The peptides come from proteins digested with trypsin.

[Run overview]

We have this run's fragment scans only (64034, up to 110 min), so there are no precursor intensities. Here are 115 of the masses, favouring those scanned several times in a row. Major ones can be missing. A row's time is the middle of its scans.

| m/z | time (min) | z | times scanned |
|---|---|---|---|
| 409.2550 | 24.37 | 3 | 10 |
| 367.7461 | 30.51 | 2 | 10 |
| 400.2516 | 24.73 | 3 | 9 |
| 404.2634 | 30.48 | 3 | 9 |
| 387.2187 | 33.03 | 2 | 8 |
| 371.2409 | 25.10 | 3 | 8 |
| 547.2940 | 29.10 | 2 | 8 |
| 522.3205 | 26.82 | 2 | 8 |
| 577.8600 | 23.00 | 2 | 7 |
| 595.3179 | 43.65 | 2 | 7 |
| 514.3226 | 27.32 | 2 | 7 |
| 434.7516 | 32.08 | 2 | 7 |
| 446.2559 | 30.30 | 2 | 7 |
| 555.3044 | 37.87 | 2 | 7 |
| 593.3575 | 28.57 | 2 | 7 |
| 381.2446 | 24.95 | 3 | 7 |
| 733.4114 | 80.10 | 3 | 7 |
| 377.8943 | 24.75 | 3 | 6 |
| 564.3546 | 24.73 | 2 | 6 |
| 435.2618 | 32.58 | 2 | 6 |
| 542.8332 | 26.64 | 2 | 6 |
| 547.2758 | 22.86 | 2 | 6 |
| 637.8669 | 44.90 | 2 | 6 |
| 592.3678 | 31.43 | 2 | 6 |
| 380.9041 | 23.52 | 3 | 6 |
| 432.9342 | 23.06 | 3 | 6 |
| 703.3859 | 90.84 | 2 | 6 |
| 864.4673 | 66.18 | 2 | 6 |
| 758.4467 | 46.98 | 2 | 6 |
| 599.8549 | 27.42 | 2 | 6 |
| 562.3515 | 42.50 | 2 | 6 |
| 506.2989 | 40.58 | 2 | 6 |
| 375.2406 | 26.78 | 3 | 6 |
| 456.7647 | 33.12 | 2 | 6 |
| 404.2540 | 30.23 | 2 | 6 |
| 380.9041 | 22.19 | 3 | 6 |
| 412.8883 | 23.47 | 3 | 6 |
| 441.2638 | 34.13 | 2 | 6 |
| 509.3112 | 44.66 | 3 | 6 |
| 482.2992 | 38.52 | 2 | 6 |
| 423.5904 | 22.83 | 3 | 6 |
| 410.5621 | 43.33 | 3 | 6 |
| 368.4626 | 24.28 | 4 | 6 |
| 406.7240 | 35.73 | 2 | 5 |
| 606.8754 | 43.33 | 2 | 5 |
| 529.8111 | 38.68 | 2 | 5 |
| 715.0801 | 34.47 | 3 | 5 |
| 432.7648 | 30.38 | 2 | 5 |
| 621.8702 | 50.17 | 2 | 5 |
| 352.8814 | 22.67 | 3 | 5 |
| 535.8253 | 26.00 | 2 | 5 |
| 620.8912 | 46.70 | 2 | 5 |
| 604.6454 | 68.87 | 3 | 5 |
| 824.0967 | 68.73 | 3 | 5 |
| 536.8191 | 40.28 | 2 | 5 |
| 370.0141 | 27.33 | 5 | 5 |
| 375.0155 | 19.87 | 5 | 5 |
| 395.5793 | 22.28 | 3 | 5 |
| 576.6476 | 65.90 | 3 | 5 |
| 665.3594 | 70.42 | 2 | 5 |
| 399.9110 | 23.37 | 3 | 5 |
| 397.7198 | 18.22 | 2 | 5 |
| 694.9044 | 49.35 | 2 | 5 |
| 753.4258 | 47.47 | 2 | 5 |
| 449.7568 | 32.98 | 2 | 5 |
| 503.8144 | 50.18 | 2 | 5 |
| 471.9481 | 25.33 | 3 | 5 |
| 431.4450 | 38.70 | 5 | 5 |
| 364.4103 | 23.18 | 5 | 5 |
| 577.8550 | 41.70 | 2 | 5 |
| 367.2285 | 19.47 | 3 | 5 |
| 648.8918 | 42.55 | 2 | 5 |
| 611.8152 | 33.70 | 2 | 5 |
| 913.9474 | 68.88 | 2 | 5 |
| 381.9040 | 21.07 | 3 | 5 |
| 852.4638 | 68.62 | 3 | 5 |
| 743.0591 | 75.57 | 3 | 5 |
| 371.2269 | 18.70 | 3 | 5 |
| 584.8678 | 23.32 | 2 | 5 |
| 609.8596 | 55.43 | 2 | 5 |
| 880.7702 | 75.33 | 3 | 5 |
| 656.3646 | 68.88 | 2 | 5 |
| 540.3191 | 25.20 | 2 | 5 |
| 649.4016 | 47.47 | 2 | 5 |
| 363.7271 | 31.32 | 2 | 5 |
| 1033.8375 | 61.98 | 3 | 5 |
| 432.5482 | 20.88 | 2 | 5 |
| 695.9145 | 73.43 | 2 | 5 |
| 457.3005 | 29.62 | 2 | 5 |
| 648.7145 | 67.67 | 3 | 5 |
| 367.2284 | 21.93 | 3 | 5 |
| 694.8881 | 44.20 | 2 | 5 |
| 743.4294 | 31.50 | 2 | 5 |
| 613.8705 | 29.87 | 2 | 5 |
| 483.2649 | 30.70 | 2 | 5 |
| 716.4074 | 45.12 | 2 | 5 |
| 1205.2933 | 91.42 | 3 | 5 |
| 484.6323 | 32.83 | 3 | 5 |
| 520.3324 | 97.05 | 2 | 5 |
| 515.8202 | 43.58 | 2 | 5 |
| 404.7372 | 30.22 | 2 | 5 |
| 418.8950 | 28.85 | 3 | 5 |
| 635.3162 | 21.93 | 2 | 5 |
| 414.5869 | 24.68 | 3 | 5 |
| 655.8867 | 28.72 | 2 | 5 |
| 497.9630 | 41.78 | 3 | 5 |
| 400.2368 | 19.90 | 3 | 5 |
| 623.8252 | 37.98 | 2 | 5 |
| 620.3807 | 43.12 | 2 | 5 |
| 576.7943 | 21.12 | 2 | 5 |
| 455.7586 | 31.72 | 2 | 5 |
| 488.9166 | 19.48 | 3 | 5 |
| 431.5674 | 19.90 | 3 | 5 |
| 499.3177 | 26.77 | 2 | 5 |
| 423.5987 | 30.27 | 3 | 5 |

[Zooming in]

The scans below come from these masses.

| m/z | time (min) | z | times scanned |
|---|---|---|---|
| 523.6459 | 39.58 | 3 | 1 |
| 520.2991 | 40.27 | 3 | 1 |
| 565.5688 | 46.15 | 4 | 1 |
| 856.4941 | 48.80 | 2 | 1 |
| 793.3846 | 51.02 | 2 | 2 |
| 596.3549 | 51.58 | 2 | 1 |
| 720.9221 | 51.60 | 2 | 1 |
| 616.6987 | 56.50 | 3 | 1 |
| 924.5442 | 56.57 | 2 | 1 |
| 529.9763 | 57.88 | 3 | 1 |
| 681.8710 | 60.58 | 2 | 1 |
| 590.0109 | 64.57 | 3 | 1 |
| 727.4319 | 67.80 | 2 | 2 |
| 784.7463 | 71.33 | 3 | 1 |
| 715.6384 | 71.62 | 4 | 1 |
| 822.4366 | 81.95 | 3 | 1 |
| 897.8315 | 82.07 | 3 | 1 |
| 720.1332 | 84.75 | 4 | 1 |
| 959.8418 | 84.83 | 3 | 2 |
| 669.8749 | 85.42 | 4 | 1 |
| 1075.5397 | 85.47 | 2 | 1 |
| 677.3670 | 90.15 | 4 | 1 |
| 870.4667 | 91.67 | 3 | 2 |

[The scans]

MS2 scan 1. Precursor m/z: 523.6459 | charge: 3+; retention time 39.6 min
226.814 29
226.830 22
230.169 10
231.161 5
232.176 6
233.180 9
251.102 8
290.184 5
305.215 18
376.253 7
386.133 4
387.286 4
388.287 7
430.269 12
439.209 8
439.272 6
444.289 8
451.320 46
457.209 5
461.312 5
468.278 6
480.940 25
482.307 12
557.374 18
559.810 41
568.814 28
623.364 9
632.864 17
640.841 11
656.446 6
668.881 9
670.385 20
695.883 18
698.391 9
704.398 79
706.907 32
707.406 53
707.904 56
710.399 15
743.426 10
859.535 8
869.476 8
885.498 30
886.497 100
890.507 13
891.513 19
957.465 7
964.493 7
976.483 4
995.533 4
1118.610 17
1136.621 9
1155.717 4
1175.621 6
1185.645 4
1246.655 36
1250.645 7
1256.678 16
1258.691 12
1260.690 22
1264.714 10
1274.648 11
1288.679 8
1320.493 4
Top hit: [TMTpro]-RIVGESGDK[TMTpro] - 0.95
Fragment annotation:
y1: 451.320
y3: 623.364
y4: 710.399
y7: 995.533
b1: 461.312
b1 2+: 231.161
b5: 859.535
b5 2+: 430.269
b8: 1118.610
b8 2+: 559.810
b2-NH3: 557.374
b3-NH3: 656.446
intact tag: 305.215

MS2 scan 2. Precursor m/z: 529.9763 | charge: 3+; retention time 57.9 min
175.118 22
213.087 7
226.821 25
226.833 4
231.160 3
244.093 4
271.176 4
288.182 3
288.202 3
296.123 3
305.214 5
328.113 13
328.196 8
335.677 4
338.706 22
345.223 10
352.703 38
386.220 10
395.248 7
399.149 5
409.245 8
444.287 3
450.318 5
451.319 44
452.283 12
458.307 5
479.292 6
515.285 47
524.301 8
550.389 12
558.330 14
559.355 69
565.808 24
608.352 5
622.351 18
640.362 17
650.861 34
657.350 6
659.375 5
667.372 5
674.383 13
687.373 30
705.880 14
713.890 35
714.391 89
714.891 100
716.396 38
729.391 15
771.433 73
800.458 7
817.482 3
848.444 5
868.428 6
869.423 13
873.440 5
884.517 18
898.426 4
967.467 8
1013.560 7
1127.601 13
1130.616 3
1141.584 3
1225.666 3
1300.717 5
Top hit: [TMTpro]-RNELPDTLGLR - 0.99
Fragment annotation:
y1: 175.118
y2: 288.202
y3: 345.223
y4: 458.307
y5: 559.355
y6: 674.383
y7: 771.433
y7 2+: 386.220
y8: 884.517
y9: 1013.560
y10: 1127.601
b1 2+: 231.160
b2 2+: 288.182
b3 2+: 352.703
b4: 817.482
b4 2+: 409.245
b6 2+: 515.285
b7: 1130.616
b7 2+: 565.808
b8 2+: 622.351
b9: 1300.717
b9 2+: 650.861
y2-NH3: 271.176
y3-NH3: 328.196
y6-NH3: 657.350
b2-NH3: 558.330
b3-NH3: 687.373
b4-NH3: 800.458
precursor-NH3 3+: 524.301
int. PD: 213.087
int. NE: 244.093
intact tag: 305.214

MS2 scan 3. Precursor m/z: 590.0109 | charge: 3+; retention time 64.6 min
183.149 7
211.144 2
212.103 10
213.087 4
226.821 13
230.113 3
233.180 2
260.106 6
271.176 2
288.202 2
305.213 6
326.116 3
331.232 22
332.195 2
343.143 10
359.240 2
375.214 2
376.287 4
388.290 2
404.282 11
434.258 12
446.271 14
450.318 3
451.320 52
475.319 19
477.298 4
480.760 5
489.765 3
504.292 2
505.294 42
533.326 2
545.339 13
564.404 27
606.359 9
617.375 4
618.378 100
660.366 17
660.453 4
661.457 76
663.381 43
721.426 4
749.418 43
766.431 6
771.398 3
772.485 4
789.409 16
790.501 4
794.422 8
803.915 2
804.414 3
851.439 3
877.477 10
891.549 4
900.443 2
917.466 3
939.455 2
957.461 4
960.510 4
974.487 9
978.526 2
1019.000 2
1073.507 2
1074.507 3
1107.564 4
Top hit: [TMTpro]-EAIMQTEPLK[TMTpro] - 0.99
Fragment annotation:
y1: 451.320
y2: 564.404
y3: 661.457
y3 2+: 331.232
y4: 790.501
y5: 891.549
b1: 434.258
b2: 505.294
b3: 618.378
b4: 749.418
b5: 877.477
b6: 978.526
b7: 1107.564
y4-H2O: 772.485
b6-H2O: 960.510
a2: 477.298
a4: 721.426
int. PL-CO: 183.149
int. PL: 211.144
int. QT-H2O: 212.103
int. QT: 230.113
int. MQ: 260.106
intact tag: 305.213
Likely also present: [TMTpro]-VAMGMGQEDVSALR, charge 3, m/z 589.97; its peaks: y2 288.202, y3 359.240, y4 446.271, b2 475.319, y5 545.339, b3 606.359, y6 660.366, b4 663.381, y7 789.409, b5 794.422, b6 851.439, y8 917.466, y9 974.487

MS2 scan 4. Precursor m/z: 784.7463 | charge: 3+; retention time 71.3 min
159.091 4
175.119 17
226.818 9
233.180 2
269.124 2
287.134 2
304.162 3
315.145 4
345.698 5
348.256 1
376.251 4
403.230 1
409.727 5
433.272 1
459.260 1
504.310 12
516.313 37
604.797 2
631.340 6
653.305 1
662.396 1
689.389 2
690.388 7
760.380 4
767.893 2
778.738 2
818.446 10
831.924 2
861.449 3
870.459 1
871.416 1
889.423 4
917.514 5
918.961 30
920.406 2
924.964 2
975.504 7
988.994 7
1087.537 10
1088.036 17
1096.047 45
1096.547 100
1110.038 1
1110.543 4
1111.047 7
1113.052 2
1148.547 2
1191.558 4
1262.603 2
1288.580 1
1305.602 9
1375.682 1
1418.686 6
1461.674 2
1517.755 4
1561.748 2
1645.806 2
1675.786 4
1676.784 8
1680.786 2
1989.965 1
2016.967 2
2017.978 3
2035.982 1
Top hit: [TMTpro]-AGAWQVINYREEDLVER - 0.99
Fragment annotation:
y1: 175.119
y2: 304.162
y3: 403.230
y4: 516.313
y5: 631.340
y6: 760.380
y7: 889.423
y9 2+: 604.797
y12 2+: 767.893
y13 2+: 831.924
y14 2+: 924.964
y16 2+: 988.994
b1: 376.251
b2: 433.272
b3: 504.310
b4: 690.388
b5: 818.446
b6: 917.514
b12 2+: 861.449
b13 2+: 918.961
b14 2+: 975.504
y2-NH3: 287.134
y7-H2O: 871.416
y9-NH3: 1191.558
y10-NH3: 1305.602
y10-NH3 2+: 653.305
y11-NH3: 1418.686
y12-NH3: 1517.755
y13-NH3: 1645.806
a1: 348.256
a4: 662.396
precursor-H2O 3+: 778.738
int. WQ: 315.145
W immonium: 159.091

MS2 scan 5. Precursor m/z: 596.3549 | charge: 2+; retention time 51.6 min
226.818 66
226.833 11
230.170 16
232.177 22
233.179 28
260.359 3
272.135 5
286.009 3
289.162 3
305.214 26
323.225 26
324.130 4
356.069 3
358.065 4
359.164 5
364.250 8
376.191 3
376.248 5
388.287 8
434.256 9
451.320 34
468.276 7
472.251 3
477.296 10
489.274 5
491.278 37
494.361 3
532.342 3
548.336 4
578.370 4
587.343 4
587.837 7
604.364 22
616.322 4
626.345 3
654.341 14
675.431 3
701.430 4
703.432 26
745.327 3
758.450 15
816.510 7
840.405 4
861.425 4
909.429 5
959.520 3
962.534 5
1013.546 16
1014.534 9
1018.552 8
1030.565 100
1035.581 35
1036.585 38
Top hit: [TMTpro]-EGLVLSNR - 0.99
Fragment annotation:
y2: 289.162
y3: 376.191
y4: 489.274
y6: 701.430
y7: 758.450
b1: 434.256
b2: 491.278
b3: 604.364
b4: 703.432
b5: 816.510
y2-NH3: 272.135
y3-NH3: 359.164
y4-NH3: 472.251
a4: 675.431
precursor-H2O 2+: 587.343
precursor-NH3 2+: 587.837
intact tag: 305.214

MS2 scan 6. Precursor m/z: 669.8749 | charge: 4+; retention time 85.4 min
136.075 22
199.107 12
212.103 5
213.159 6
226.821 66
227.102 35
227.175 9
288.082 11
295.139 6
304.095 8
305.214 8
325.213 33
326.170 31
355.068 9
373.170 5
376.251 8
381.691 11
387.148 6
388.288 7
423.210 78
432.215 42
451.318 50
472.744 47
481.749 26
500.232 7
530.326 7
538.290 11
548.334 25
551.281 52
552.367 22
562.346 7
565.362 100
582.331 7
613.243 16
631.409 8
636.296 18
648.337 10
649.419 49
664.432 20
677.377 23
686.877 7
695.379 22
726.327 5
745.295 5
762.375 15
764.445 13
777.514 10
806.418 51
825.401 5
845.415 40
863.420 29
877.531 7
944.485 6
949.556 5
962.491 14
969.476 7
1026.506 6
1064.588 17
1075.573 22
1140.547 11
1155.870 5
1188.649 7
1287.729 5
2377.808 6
Top hit: [TMTpro]-MDPNTVLIVPEVN[Deamidated]GDLVNK[TMTpro] - 0.99
Fragment annotation:
y1: 451.318
y2: 565.362
y3: 664.432
y4: 777.514
y6: 949.556
y7: 1064.588
y8 2+: 582.331
y10 2+: 695.379
b2: 551.281
b3: 648.337
b4: 762.375
b5: 863.420
b6: 962.491
b7: 1075.573
b8: 1188.649
b9: 1287.729
y2-NH3: 548.334
b5-H2O: 845.415
b6-H2O: 944.485
int. N[Deamidated]GD: 288.082
int. VPE: 326.170
int. VN[Deamidated]GD: 387.148
int. PEVN[Deamidated]GD: 613.243
intact tag: 305.214

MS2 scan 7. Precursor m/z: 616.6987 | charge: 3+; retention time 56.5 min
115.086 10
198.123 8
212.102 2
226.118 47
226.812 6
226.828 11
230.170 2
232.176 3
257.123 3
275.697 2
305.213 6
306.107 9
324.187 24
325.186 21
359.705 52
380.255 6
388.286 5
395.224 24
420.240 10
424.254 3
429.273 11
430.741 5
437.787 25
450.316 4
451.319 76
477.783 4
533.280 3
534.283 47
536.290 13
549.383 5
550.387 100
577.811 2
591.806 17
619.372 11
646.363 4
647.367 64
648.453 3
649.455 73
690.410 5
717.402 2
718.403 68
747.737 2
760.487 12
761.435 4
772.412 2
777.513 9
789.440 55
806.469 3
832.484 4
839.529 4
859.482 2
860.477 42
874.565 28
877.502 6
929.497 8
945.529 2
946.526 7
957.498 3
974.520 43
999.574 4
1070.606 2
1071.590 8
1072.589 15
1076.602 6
Top hit: [TMTpro]-DNLAAANPQVVK[TMTpro] - 0.99
Fragment annotation:
y1: 451.319
y2: 550.387
y2 2+: 275.697
y3: 649.455
y4: 777.513
y5: 874.565
y5 2+: 437.787
b1: 420.240
b2: 534.283
b3: 647.367
b4: 718.403
b5: 789.440
b6: 860.477
b7: 974.520
y4-NH3: 760.487
y5-NH3 2+: 429.273
b5-NH3: 772.412
b7-NH3: 957.498
a3: 619.372
a4: 690.410
a6: 832.484
a7: 946.526
int. PQ-CO: 198.123
int. NP: 212.102
int. PQ: 226.118
int. AAN: 257.123
int. PQV: 325.186
int. PQVV: 424.254
intact tag: 305.213

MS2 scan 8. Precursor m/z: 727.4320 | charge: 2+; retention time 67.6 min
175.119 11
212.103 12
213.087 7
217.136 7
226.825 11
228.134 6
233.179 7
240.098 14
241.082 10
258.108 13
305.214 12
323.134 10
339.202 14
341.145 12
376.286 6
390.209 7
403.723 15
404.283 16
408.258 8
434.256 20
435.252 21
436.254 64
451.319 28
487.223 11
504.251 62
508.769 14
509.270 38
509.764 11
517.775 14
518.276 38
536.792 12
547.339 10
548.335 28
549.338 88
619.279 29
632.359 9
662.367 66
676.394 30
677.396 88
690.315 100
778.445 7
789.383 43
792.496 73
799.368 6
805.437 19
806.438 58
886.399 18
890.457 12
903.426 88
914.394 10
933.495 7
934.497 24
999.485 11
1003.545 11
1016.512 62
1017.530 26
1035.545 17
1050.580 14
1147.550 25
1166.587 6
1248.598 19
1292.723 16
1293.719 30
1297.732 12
Top hit: [TMTpro]-ELDPMIK[TMTpro] - 0.45 or [TMTpro]-ELDPMLK[TMTpro] - 0.45
Fragment annotation for the first candidate:
y1: 451.319
y4: 792.496
b1: 434.256
b2: 547.339
b3: 662.367
b5: 890.457
b6: 1003.545
intact tag: 305.214
Likely also present: [TMTpro]-MIQEQTMLNVADNSGAR, charge 3, m/z 728.03; its peaks: y1 175.119, y4 390.209, y5 504.251, b2 549.338, y6 619.279, b3 677.396, y7 690.315, y8 789.383, b4 806.438, y9 903.426, b5 934.497, y10 1016.512, b6 1035.545, y11 1147.550, b7 1166.587, y12 1248.598

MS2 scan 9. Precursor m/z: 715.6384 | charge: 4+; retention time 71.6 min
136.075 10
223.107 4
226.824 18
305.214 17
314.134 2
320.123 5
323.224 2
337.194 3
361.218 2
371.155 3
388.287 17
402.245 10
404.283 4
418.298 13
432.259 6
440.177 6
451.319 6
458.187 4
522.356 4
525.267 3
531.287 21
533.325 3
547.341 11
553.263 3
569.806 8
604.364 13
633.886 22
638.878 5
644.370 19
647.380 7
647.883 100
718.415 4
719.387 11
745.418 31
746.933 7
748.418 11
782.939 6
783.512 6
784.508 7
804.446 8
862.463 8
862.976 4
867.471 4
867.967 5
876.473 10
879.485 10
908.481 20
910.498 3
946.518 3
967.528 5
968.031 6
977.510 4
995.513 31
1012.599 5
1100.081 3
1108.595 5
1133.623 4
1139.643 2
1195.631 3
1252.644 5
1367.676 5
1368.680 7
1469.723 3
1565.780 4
Top hit: [TMTpro]-IEGSGNK[TMTpro]PTN[Deamidated]GSLSYTLENLR - 0.99
Fragment annotation:
y3: 402.245
y4: 531.287
y5: 644.370
y6: 745.418
y7: 908.481
y8: 995.513
y9: 1108.595
y10: 1195.631
y11: 1252.644
y12: 1367.676
y14: 1565.780
b1: 418.298
b2: 547.341
b3: 604.364
b5: 748.418
b6: 862.463
b7 2+: 647.883
b9 2+: 746.933
b10 2+: 804.446
b12 2+: 876.473
y8-H2O: 977.510
b7-H2O 2+: 638.878
b12-H2O 2+: 867.471
b12-NH3 2+: 867.967
b14-H2O 2+: 967.528
b16-NH3 2+: 1100.081
int. PTN[Deamidated]: 314.134
int. PTN[Deamidated]G: 371.155
int. PTN[Deamidated]GS: 458.187
Y immonium: 136.075
intact tag: 305.214
b14-H2O 2+ iso1: 968.031
y12 iso1: 1368.680

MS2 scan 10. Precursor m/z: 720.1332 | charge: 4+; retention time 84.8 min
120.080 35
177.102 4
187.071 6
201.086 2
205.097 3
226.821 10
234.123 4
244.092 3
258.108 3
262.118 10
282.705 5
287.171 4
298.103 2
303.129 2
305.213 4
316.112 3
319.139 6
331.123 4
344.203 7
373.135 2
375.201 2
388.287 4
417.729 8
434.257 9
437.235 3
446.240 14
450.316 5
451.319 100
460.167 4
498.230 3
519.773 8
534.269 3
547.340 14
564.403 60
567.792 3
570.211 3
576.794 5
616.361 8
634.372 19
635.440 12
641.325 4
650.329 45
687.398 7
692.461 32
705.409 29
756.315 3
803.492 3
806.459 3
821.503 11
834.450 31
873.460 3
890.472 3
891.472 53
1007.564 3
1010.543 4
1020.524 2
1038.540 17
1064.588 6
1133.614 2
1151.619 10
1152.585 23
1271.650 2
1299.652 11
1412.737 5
Top hit: [TMTpro]-ELSAEGFNFIGTGVSGGEEGALK[TMTpro] - 0.99
Fragment annotation:
y1: 451.319
y2: 564.403
y2 2+: 282.705
y3: 635.440
y4: 692.461
y5: 821.503
y7: 1007.564
y8: 1064.588
y9: 1151.619
b1: 434.257
b2: 547.340
b3: 634.372
b4: 705.409
b5: 834.450
b6: 891.472
b7: 1038.540
b8: 1152.585
b9: 1299.652
b10: 1412.737
y5-H2O: 803.492
y9-H2O: 1133.614
b3-H2O: 616.361
b4-H2O: 687.398
b6-H2O: 873.460
b7-H2O: 1020.524
a5: 806.459
a7: 1010.543
a9: 1271.650
int. GF-CO: 177.102
int. EG: 187.071
int. AE: 201.086
int. GF: 205.097
int. FN-CO: 234.123
int. GGE: 244.092
int. AEG: 258.108
int. FN: 262.118
int. GEE-H2O: 298.103
int. GEE: 316.112
int. GFN: 319.139
int. SGGE: 331.123
int. GGEE: 373.135
int. NFI: 375.201
F immonium: 120.080
intact tag: 305.213

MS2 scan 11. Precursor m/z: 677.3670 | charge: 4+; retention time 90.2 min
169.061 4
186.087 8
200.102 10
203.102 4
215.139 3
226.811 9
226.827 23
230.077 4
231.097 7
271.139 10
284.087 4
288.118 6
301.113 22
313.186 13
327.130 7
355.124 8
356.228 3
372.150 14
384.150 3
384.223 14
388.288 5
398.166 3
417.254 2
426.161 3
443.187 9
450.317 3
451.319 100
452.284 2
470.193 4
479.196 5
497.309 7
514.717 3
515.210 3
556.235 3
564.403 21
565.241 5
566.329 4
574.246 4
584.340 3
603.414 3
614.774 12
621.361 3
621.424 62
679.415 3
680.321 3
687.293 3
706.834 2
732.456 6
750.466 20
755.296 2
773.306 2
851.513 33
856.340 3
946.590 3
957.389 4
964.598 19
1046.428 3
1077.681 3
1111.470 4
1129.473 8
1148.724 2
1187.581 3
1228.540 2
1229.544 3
Top hit: ANDAAGDGTTTATVLAQAIITEGLK[TMTpro] - 0.99
Fragment annotation:
y1: 451.319
y2: 564.403
y3: 621.424
y4: 750.466
y5: 851.513
y6: 964.598
y7: 1077.681
y8: 1148.724
b2: 186.087
b3: 301.113
b4: 372.150
b5: 443.187
b9: 773.306
b12: 1046.428
y3-H2O: 603.414
y4-H2O: 732.456
y5-H2O 2+: 417.254
y6-H2O: 946.590
b2-NH3: 169.061
b3-NH3: 284.087
b4-NH3: 355.124
b5-NH3: 426.161
b9-H2O: 755.296
b10-H2O: 856.340
b11-H2O: 957.389
b13-H2O: 1129.473
b14-H2O: 1228.540
int. AQ: 200.102
int. TT: 203.102
int. IT: 215.139
int. ND: 230.077
int. TE: 231.097
int. AQA: 271.139
int. TEG: 288.118
int. LAQ: 313.186
int. LAQA: 384.223
b14-H2O iso1: 1229.544

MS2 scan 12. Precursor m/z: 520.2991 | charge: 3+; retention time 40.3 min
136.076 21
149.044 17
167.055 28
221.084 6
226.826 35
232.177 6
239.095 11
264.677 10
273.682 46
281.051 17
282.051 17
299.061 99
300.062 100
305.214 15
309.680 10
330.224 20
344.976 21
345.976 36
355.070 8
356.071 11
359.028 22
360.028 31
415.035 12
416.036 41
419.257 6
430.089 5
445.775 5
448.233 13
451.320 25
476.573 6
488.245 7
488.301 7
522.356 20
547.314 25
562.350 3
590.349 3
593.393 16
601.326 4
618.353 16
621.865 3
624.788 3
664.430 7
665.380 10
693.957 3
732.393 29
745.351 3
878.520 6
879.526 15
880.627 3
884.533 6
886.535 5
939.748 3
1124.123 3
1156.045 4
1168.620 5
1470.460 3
Top hit: [TMTpro]-GGQANYAAAK[TMTpro] - 0.99
Fragment annotation:
y1: 451.320
y2: 522.356
y3: 593.393
y4: 664.430
b2: 419.257
b3: 547.314
b4: 618.353
b5: 732.393
b4-NH3: 601.326
Y immonium: 136.076
intact tag: 305.214

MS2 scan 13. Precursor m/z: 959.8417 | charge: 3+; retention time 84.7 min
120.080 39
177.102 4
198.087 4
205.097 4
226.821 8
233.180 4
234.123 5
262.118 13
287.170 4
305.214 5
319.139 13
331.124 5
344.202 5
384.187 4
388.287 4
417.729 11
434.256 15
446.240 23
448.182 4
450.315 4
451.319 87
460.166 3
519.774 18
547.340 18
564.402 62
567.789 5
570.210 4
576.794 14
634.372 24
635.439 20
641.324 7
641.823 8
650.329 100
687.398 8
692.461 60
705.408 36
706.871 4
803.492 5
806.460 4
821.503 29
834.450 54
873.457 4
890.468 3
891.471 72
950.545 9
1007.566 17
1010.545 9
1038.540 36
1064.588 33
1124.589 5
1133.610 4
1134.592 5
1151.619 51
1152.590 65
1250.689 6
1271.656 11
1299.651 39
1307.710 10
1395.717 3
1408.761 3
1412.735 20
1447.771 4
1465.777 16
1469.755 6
Same neutral mass as scan 10, at another charge and at about the same time. Recurring here: that scan's y1, y2, y3, y4, y5, y7, y8 and y9.
Top hit: [TMTpro]-ELSAEGFNFIGTGVSGGEEGALK[TMTpro] - 0.99
Fragment annotation:
y1: 451.319
y2: 564.402
y3: 635.439
y4: 692.461
y5: 821.503
y6: 950.545
y7: 1007.566
y8: 1064.588
y9: 1151.619
y10: 1250.689
y11: 1307.710
y12: 1408.761
y13: 1465.777
b1: 434.256
b2: 547.340
b3: 634.372
b4: 705.408
b5: 834.450
b6: 891.471
b7: 1038.540
b8: 1152.590
b9: 1299.651
b10: 1412.735
b11: 1469.755
y5-H2O: 803.492
y9-H2O: 1133.610
y13-H2O: 1447.771
b4-H2O: 687.398
b6-H2O: 873.457
b10-NH3: 1395.717
a5: 806.460
a7: 1010.545
a8: 1124.589
a9: 1271.656
int. GF-CO: 177.102
int. GF: 205.097
int. FN-CO: 234.123
int. FN: 262.118
int. GFN: 319.139
int. SGGE: 331.124
int. EGFN: 448.182
F immonium: 120.080
intact tag: 305.214

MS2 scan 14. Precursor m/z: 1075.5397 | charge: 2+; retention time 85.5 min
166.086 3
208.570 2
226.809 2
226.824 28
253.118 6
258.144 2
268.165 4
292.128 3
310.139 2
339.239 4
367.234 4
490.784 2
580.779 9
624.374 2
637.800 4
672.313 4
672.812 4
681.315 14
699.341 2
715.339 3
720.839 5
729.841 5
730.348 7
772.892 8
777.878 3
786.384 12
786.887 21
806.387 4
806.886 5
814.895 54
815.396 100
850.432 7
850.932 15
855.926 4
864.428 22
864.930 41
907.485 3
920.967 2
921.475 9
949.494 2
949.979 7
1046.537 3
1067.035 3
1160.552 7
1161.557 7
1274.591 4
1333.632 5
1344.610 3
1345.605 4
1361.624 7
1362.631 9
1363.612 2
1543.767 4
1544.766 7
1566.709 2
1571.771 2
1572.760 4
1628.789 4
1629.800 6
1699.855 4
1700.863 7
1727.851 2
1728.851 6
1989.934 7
Top hit: [TMTpro]-YRYEEDNSPLGVIGSF - 0.99
Fragment annotation:
y1: 166.086
y2: 253.118
y3: 310.139
b2: 624.374
b6: 1160.552
b7: 1274.591
b8: 1361.624
b8 2+: 681.315
b9 2+: 729.841
b10: 1571.771
b10 2+: 786.384
b11: 1628.789
b11 2+: 814.895
b12: 1727.851
b12 2+: 864.428
b13 2+: 920.967
y3-H2O: 292.128
b8-NH3: 1344.610
b8-H2O 2+: 672.313
b9-H2O 2+: 720.839
b10-NH3 2+: 777.878
b11-NH3 2+: 806.387
a8: 1333.632
a10: 1543.767
a12: 1699.855
int. IGS: 258.144
int. PLG: 268.165
int. PLGV: 367.234
b8-H2O 2+ iso1: 672.812
b9 2+ iso1: 730.348
b10 2+ iso1: 786.887
b11-NH3 2+ iso1: 806.886
b11 2+ iso1: 815.396
b12 2+ iso1: 864.930
b6 iso1: 1161.557
b8-NH3 iso1: 1345.605
b8 iso1: 1362.631
a10 iso1: 1544.766
b11 iso1: 1629.800
a12 iso1: 1700.863

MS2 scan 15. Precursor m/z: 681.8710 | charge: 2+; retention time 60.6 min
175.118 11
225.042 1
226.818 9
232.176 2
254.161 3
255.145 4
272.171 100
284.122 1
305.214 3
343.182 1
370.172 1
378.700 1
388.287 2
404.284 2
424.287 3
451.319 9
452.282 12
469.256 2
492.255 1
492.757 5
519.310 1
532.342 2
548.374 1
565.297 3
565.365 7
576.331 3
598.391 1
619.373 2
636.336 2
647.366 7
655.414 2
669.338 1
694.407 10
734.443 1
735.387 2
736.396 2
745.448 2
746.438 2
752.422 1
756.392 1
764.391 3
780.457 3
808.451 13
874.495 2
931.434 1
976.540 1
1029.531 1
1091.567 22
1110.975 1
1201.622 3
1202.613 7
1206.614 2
Top hit: [TMTpro]-FLENPADPR - 0.99
Fragment annotation:
y1: 175.118
y2: 272.171
b1: 452.282
b2: 565.365
b3: 694.407
b4: 808.451
b6: 976.540
b7: 1091.567
y2-H2O: 254.161
y2-NH3: 255.145
y3-NH3: 370.172
a1: 424.287
a4: 780.457
int. PAD: 284.122
intact tag: 305.214

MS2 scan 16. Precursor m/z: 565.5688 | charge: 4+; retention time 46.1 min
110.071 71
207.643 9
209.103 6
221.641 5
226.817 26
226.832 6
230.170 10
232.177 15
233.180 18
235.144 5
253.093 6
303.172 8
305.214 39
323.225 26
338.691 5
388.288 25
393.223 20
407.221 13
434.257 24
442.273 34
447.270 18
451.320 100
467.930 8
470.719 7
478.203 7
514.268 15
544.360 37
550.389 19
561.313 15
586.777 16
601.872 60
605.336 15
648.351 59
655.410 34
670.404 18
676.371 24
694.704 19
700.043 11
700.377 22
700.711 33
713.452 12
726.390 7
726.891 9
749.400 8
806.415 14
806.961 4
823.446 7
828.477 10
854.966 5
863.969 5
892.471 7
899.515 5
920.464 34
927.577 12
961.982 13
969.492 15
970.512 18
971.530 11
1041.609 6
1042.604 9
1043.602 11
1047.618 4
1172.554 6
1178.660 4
Top hit: [TMTpro]-EVDTGNHDK[TMTpro]GFK[TMTpro] - 0.99
Fragment annotation:
y1: 451.320
y3: 655.410
y4 2+: 544.360
y5 2+: 601.872
y6 2+: 670.404
y6 3+: 447.270
y10 2+: 863.969
b1: 434.257
b3: 648.351
b4: 749.400
b5: 806.415
b6: 920.464
b8: 1172.554
b8 2+: 586.777
y10-H2O 2+: 854.966
a6: 892.471
precursor-NH3 4+: 561.313
int. HD: 253.093
H immonium: 110.071
intact tag: 305.214

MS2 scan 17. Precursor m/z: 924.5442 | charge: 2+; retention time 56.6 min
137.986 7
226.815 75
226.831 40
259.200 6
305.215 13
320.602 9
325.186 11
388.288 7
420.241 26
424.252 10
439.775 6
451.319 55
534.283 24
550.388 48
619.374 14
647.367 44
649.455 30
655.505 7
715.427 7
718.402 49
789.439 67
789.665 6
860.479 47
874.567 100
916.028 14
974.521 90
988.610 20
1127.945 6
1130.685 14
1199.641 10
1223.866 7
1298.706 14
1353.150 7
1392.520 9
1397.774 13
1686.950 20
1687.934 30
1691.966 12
Same neutral mass as scan 7, at another charge and at about the same time. Shared peaks include scan 7's b4, b5, b6, b7, y1, y2, y3 and y5.
Top hit: [TMTpro]-DNLAAANPQVVK[TMTpro] - 0.99
Fragment annotation:
y1: 451.319
y2: 550.388
y3: 649.455
y5: 874.567
y6: 988.610
y8: 1130.685
b1: 420.241
b2: 534.283
b3: 647.367
b4: 718.402
b5: 789.439
b6: 860.479
b7: 974.521
b9: 1199.641
b10: 1298.706
b11: 1397.774
a3: 619.374
precursor-NH3 2+: 916.028
int. PQV: 325.186
int. PQVV: 424.252
intact tag: 305.215

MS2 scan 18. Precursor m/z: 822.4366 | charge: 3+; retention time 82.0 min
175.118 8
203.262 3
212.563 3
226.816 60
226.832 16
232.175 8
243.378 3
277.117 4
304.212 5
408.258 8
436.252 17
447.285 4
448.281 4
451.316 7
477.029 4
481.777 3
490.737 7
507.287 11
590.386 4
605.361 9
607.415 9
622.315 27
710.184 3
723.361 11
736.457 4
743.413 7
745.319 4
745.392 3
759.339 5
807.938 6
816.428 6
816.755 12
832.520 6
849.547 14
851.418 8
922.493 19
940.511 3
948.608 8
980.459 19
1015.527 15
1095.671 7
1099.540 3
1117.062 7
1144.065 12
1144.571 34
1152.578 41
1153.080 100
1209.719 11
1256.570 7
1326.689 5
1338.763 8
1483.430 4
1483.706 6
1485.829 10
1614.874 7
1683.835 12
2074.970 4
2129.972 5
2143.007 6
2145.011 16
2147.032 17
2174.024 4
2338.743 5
Top hit: [TMTpro]-MADTQEFENFVLEK[TMTpro]R - 0.99
Fragment annotation:
y1: 175.118
y2: 607.415
y2 2+: 304.212
y3: 736.457
y4: 849.547
y5: 948.608
y6: 1095.671
y7: 1209.719
y7 2+: 605.361
y8: 1338.763
y9: 1485.829
y9 2+: 743.413
y10: 1614.874
y10 2+: 807.938
y12 2+: 922.493
y14 2+: 1015.527
b1: 436.252
b2: 507.287
b3: 622.315
b4: 723.361
b5: 851.418
b6: 980.459
b8: 1256.570
y2-NH3: 590.386
y4-NH3: 832.520
a1: 408.258
precursor-H2O 3+: 816.428
precursor-NH3 3+: 816.755
int. EF: 277.117

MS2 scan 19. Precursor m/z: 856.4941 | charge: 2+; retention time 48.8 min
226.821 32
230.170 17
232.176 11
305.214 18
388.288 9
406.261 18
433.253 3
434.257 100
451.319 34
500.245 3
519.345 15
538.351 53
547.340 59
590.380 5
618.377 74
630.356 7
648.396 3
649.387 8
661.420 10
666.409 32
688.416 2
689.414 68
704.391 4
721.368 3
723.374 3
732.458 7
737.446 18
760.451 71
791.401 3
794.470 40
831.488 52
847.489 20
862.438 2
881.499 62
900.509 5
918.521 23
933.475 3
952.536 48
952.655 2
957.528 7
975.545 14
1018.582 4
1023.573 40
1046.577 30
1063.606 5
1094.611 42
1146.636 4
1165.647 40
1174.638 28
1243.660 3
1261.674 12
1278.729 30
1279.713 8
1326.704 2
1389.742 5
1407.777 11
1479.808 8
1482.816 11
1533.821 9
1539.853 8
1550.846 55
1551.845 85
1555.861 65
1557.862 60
Top hit: [TMTpro]-EIAAAASGAQSK[TMTpro] - 0.99
Fragment annotation:
y1: 451.319
y2: 538.351
y3: 666.409
y4: 737.446
y5: 794.470
y6: 881.499
y7: 952.536
y8: 1023.573
y9: 1094.611
y10: 1165.647
y11: 1278.729
b1: 434.257
b2: 547.340
b3: 618.377
b4: 689.414
b5: 760.451
b6: 831.488
b7: 918.521
b8: 975.545
b9: 1046.577
b10: 1174.638
b11: 1261.674
y3-H2O: 648.396
y3-NH3: 649.387
b7-H2O: 900.509
b8-H2O: 957.528
b11-H2O: 1243.660
a1: 406.261
a2: 519.345
a3: 590.380
a4: 661.420
a5: 732.458
a9: 1018.582
a10: 1146.636
precursor-H2O 2+: 847.489
intact tag: 305.214

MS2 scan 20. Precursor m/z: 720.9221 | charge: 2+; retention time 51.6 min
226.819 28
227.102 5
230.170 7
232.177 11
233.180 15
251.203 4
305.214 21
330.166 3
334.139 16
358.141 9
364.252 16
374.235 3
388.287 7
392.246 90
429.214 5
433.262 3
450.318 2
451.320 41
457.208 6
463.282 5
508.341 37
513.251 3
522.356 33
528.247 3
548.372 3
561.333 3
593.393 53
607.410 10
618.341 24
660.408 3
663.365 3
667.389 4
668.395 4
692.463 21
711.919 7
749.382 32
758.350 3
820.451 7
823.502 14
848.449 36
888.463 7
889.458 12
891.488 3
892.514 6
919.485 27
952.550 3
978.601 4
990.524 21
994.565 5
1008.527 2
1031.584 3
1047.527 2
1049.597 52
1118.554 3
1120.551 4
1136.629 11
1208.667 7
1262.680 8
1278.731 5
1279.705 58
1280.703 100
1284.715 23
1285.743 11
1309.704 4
Top hit: [TMTpro]-SPEMVAAK[TMTpro] - 0.99
Fragment annotation:
y1: 451.320
y2: 522.356
y3: 593.393
y4: 692.463
y5: 823.502
y6: 952.550
y7: 1049.597
b1: 392.246
b3: 618.341
b4: 749.382
b5: 848.449
b6: 919.485
b7: 990.524
y7-H2O: 1031.584
a1: 364.252
a5: 820.451
a6: 891.488
precursor-H2O 2+: 711.919
int. PE: 227.102
int. PEM: 358.141
int. PEMV: 457.208
int. PEMVA: 528.247
intact tag: 305.214

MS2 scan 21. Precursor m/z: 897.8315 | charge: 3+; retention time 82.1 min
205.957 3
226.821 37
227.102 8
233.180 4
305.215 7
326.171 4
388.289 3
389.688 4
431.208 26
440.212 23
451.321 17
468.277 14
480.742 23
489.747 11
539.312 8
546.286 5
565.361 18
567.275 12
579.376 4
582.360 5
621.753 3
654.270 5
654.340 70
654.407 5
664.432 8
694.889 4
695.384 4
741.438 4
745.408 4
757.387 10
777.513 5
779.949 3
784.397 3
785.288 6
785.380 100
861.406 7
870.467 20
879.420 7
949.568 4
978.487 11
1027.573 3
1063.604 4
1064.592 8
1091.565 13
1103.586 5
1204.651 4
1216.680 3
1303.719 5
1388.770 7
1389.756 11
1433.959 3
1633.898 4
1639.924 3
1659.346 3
Compared with scan 6, this peptide measures about 15.00 Da heavier. Recurring here: that scan's y1, y2, y3, y4 and y6.
Top hit: [TMTpro]-M[Oxidation]DPNTVLIVPEVNGDLVNK[TMTpro] - 0.99
Fragment annotation:
y1: 451.321
y2: 565.361
y3: 664.432
y4: 777.513
y6: 949.568
y7: 1063.604
y10: 1388.770
y10 2+: 694.889
b2: 567.275
b5: 879.420
b6: 978.487
b7: 1091.565
b8: 1204.651
b9: 1303.719
b5-H2O: 861.406
b7-CH4SO: 1027.573
int. VPE: 326.171
int. PEVN: 440.212
intact tag: 305.215

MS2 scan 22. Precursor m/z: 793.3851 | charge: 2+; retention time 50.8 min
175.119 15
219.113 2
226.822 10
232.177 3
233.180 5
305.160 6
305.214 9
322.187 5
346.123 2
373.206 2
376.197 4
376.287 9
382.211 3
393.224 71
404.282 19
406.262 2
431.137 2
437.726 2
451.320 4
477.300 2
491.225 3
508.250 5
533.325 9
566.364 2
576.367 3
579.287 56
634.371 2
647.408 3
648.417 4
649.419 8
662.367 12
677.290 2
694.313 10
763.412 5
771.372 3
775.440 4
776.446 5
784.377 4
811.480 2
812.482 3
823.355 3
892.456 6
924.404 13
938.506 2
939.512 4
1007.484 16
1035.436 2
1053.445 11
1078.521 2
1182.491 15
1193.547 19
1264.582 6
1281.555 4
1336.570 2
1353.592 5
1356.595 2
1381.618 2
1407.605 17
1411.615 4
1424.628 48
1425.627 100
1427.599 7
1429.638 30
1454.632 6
Top hit: [TMTpro]-VEETEDADAFR - 0.99
Fragment annotation:
y1: 175.119
y2: 322.187
y3: 393.224
y4: 508.250
y5: 579.287
y6: 694.313
y7: 823.355
y8: 924.404
y9: 1053.445
y10: 1182.491
b1: 404.282
b2: 533.325
b3: 662.367
b4: 763.412
b5: 892.456
b6: 1007.484
b7: 1078.521
b8: 1193.547
b9: 1264.582
y2-NH3: 305.160
y3-NH3: 376.197
y4-NH3: 491.225
y6-NH3: 677.290
y9-H2O: 1035.436
a1: 376.287
a3: 634.371
precursor-H2O 2+: 784.377
int. AF: 219.113
int. TED: 346.123
int. EDAD: 431.137
intact tag: 305.214

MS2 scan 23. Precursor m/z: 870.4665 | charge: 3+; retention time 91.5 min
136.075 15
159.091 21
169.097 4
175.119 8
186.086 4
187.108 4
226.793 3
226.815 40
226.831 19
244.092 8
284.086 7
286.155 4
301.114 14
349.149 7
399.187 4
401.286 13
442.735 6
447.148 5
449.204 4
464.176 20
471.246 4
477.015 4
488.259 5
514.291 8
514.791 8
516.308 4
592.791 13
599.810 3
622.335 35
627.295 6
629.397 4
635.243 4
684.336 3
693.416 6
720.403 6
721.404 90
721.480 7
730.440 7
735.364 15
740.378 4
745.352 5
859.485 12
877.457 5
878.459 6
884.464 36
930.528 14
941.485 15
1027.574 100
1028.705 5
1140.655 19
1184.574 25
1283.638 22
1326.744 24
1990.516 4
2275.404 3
Top hit: [TMTpro]-STQ[Deamidated]VYGQDVWLPAETLDLIR - 0.95
Fragment annotation:
y1: 175.119
y3: 401.286
y4: 516.308
y5: 629.397
y6: 730.440
y7: 859.485
y8: 930.528
y9: 1027.574
y9 2+: 514.291
y10: 1140.655
y11: 1326.744
b3: 622.335
b4: 721.404
b5: 884.464
b6: 941.485
b8: 1184.574
b9: 1283.638
int. PA: 169.097
int. GQ: 186.086
int. QD: 244.092
int. VW: 286.155
int. GQD: 301.114
int. YGQ: 349.149
int. PAET: 399.187
int. Q[Deamidated]VYG: 449.204
int. YGQD: 464.176
int. PAETLD: 627.295
Y immonium: 136.075
W immonium: 159.091
y9 2+ iso1: 514.791

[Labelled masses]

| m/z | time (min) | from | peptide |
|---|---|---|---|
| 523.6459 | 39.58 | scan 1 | [TMTpro]-RIVGESGDK[TMTpro] |
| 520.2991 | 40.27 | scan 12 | [TMTpro]-GGQANYAAAK[TMTpro] |
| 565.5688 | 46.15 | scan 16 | [TMTpro]-EVDTGNHDK[TMTpro]GFK[TMTpro] |
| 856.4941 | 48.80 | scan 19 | [TMTpro]-EIAAAASGAQSK[TMTpro] |
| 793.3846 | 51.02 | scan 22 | [TMTpro]-VEETEDADAFR |
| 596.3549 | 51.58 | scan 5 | [TMTpro]-EGLVLSNR |
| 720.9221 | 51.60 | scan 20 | [TMTpro]-SPEMVAAK[TMTpro] |
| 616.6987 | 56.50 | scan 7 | [TMTpro]-DNLAAANPQVVK[TMTpro] |
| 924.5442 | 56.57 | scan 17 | [TMTpro]-DNLAAANPQVVK[TMTpro] |
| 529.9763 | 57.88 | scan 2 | [TMTpro]-RNELPDTLGLR |
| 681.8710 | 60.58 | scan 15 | [TMTpro]-FLENPADPR |
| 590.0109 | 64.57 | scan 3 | [TMTpro]-EAIMQTEPLK[TMTpro] |
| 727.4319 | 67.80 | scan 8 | [TMTpro]-ELDPMIK[TMTpro] (I or L uncertain) |
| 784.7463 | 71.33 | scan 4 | [TMTpro]-AGAWQVINYREEDLVER |
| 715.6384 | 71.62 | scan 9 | [TMTpro]-IEGSGNK[TMTpro]PTN[Deamidated]GSLSYTLENLR |
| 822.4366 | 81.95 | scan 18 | [TMTpro]-MADTQEFENFVLEK[TMTpro]R |
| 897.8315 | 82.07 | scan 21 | [TMTpro]-M[Oxidation]DPNTVLIVPEVNGDLVNK[TMTpro] |
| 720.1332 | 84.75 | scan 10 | [TMTpro]-ELSAEGFNFIGTGVSGGEEGALK[TMTpro] |
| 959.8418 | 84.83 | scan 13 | [TMTpro]-ELSAEGFNFIGTGVSGGEEGALK[TMTpro] |
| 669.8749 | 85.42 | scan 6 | [TMTpro]-MDPNTVLIVPEVN[Deamidated]GDLVNK[TMTpro] |
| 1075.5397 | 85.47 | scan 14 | [TMTpro]-YRYEEDNSPLGVIGSF |
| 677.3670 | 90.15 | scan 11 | ANDAAGDGTTTATVLAQAIITEGLK[TMTpro] |
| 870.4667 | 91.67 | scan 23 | [TMTpro]-STQ[Deamidated]VYGQDVWLPAETLDLIR |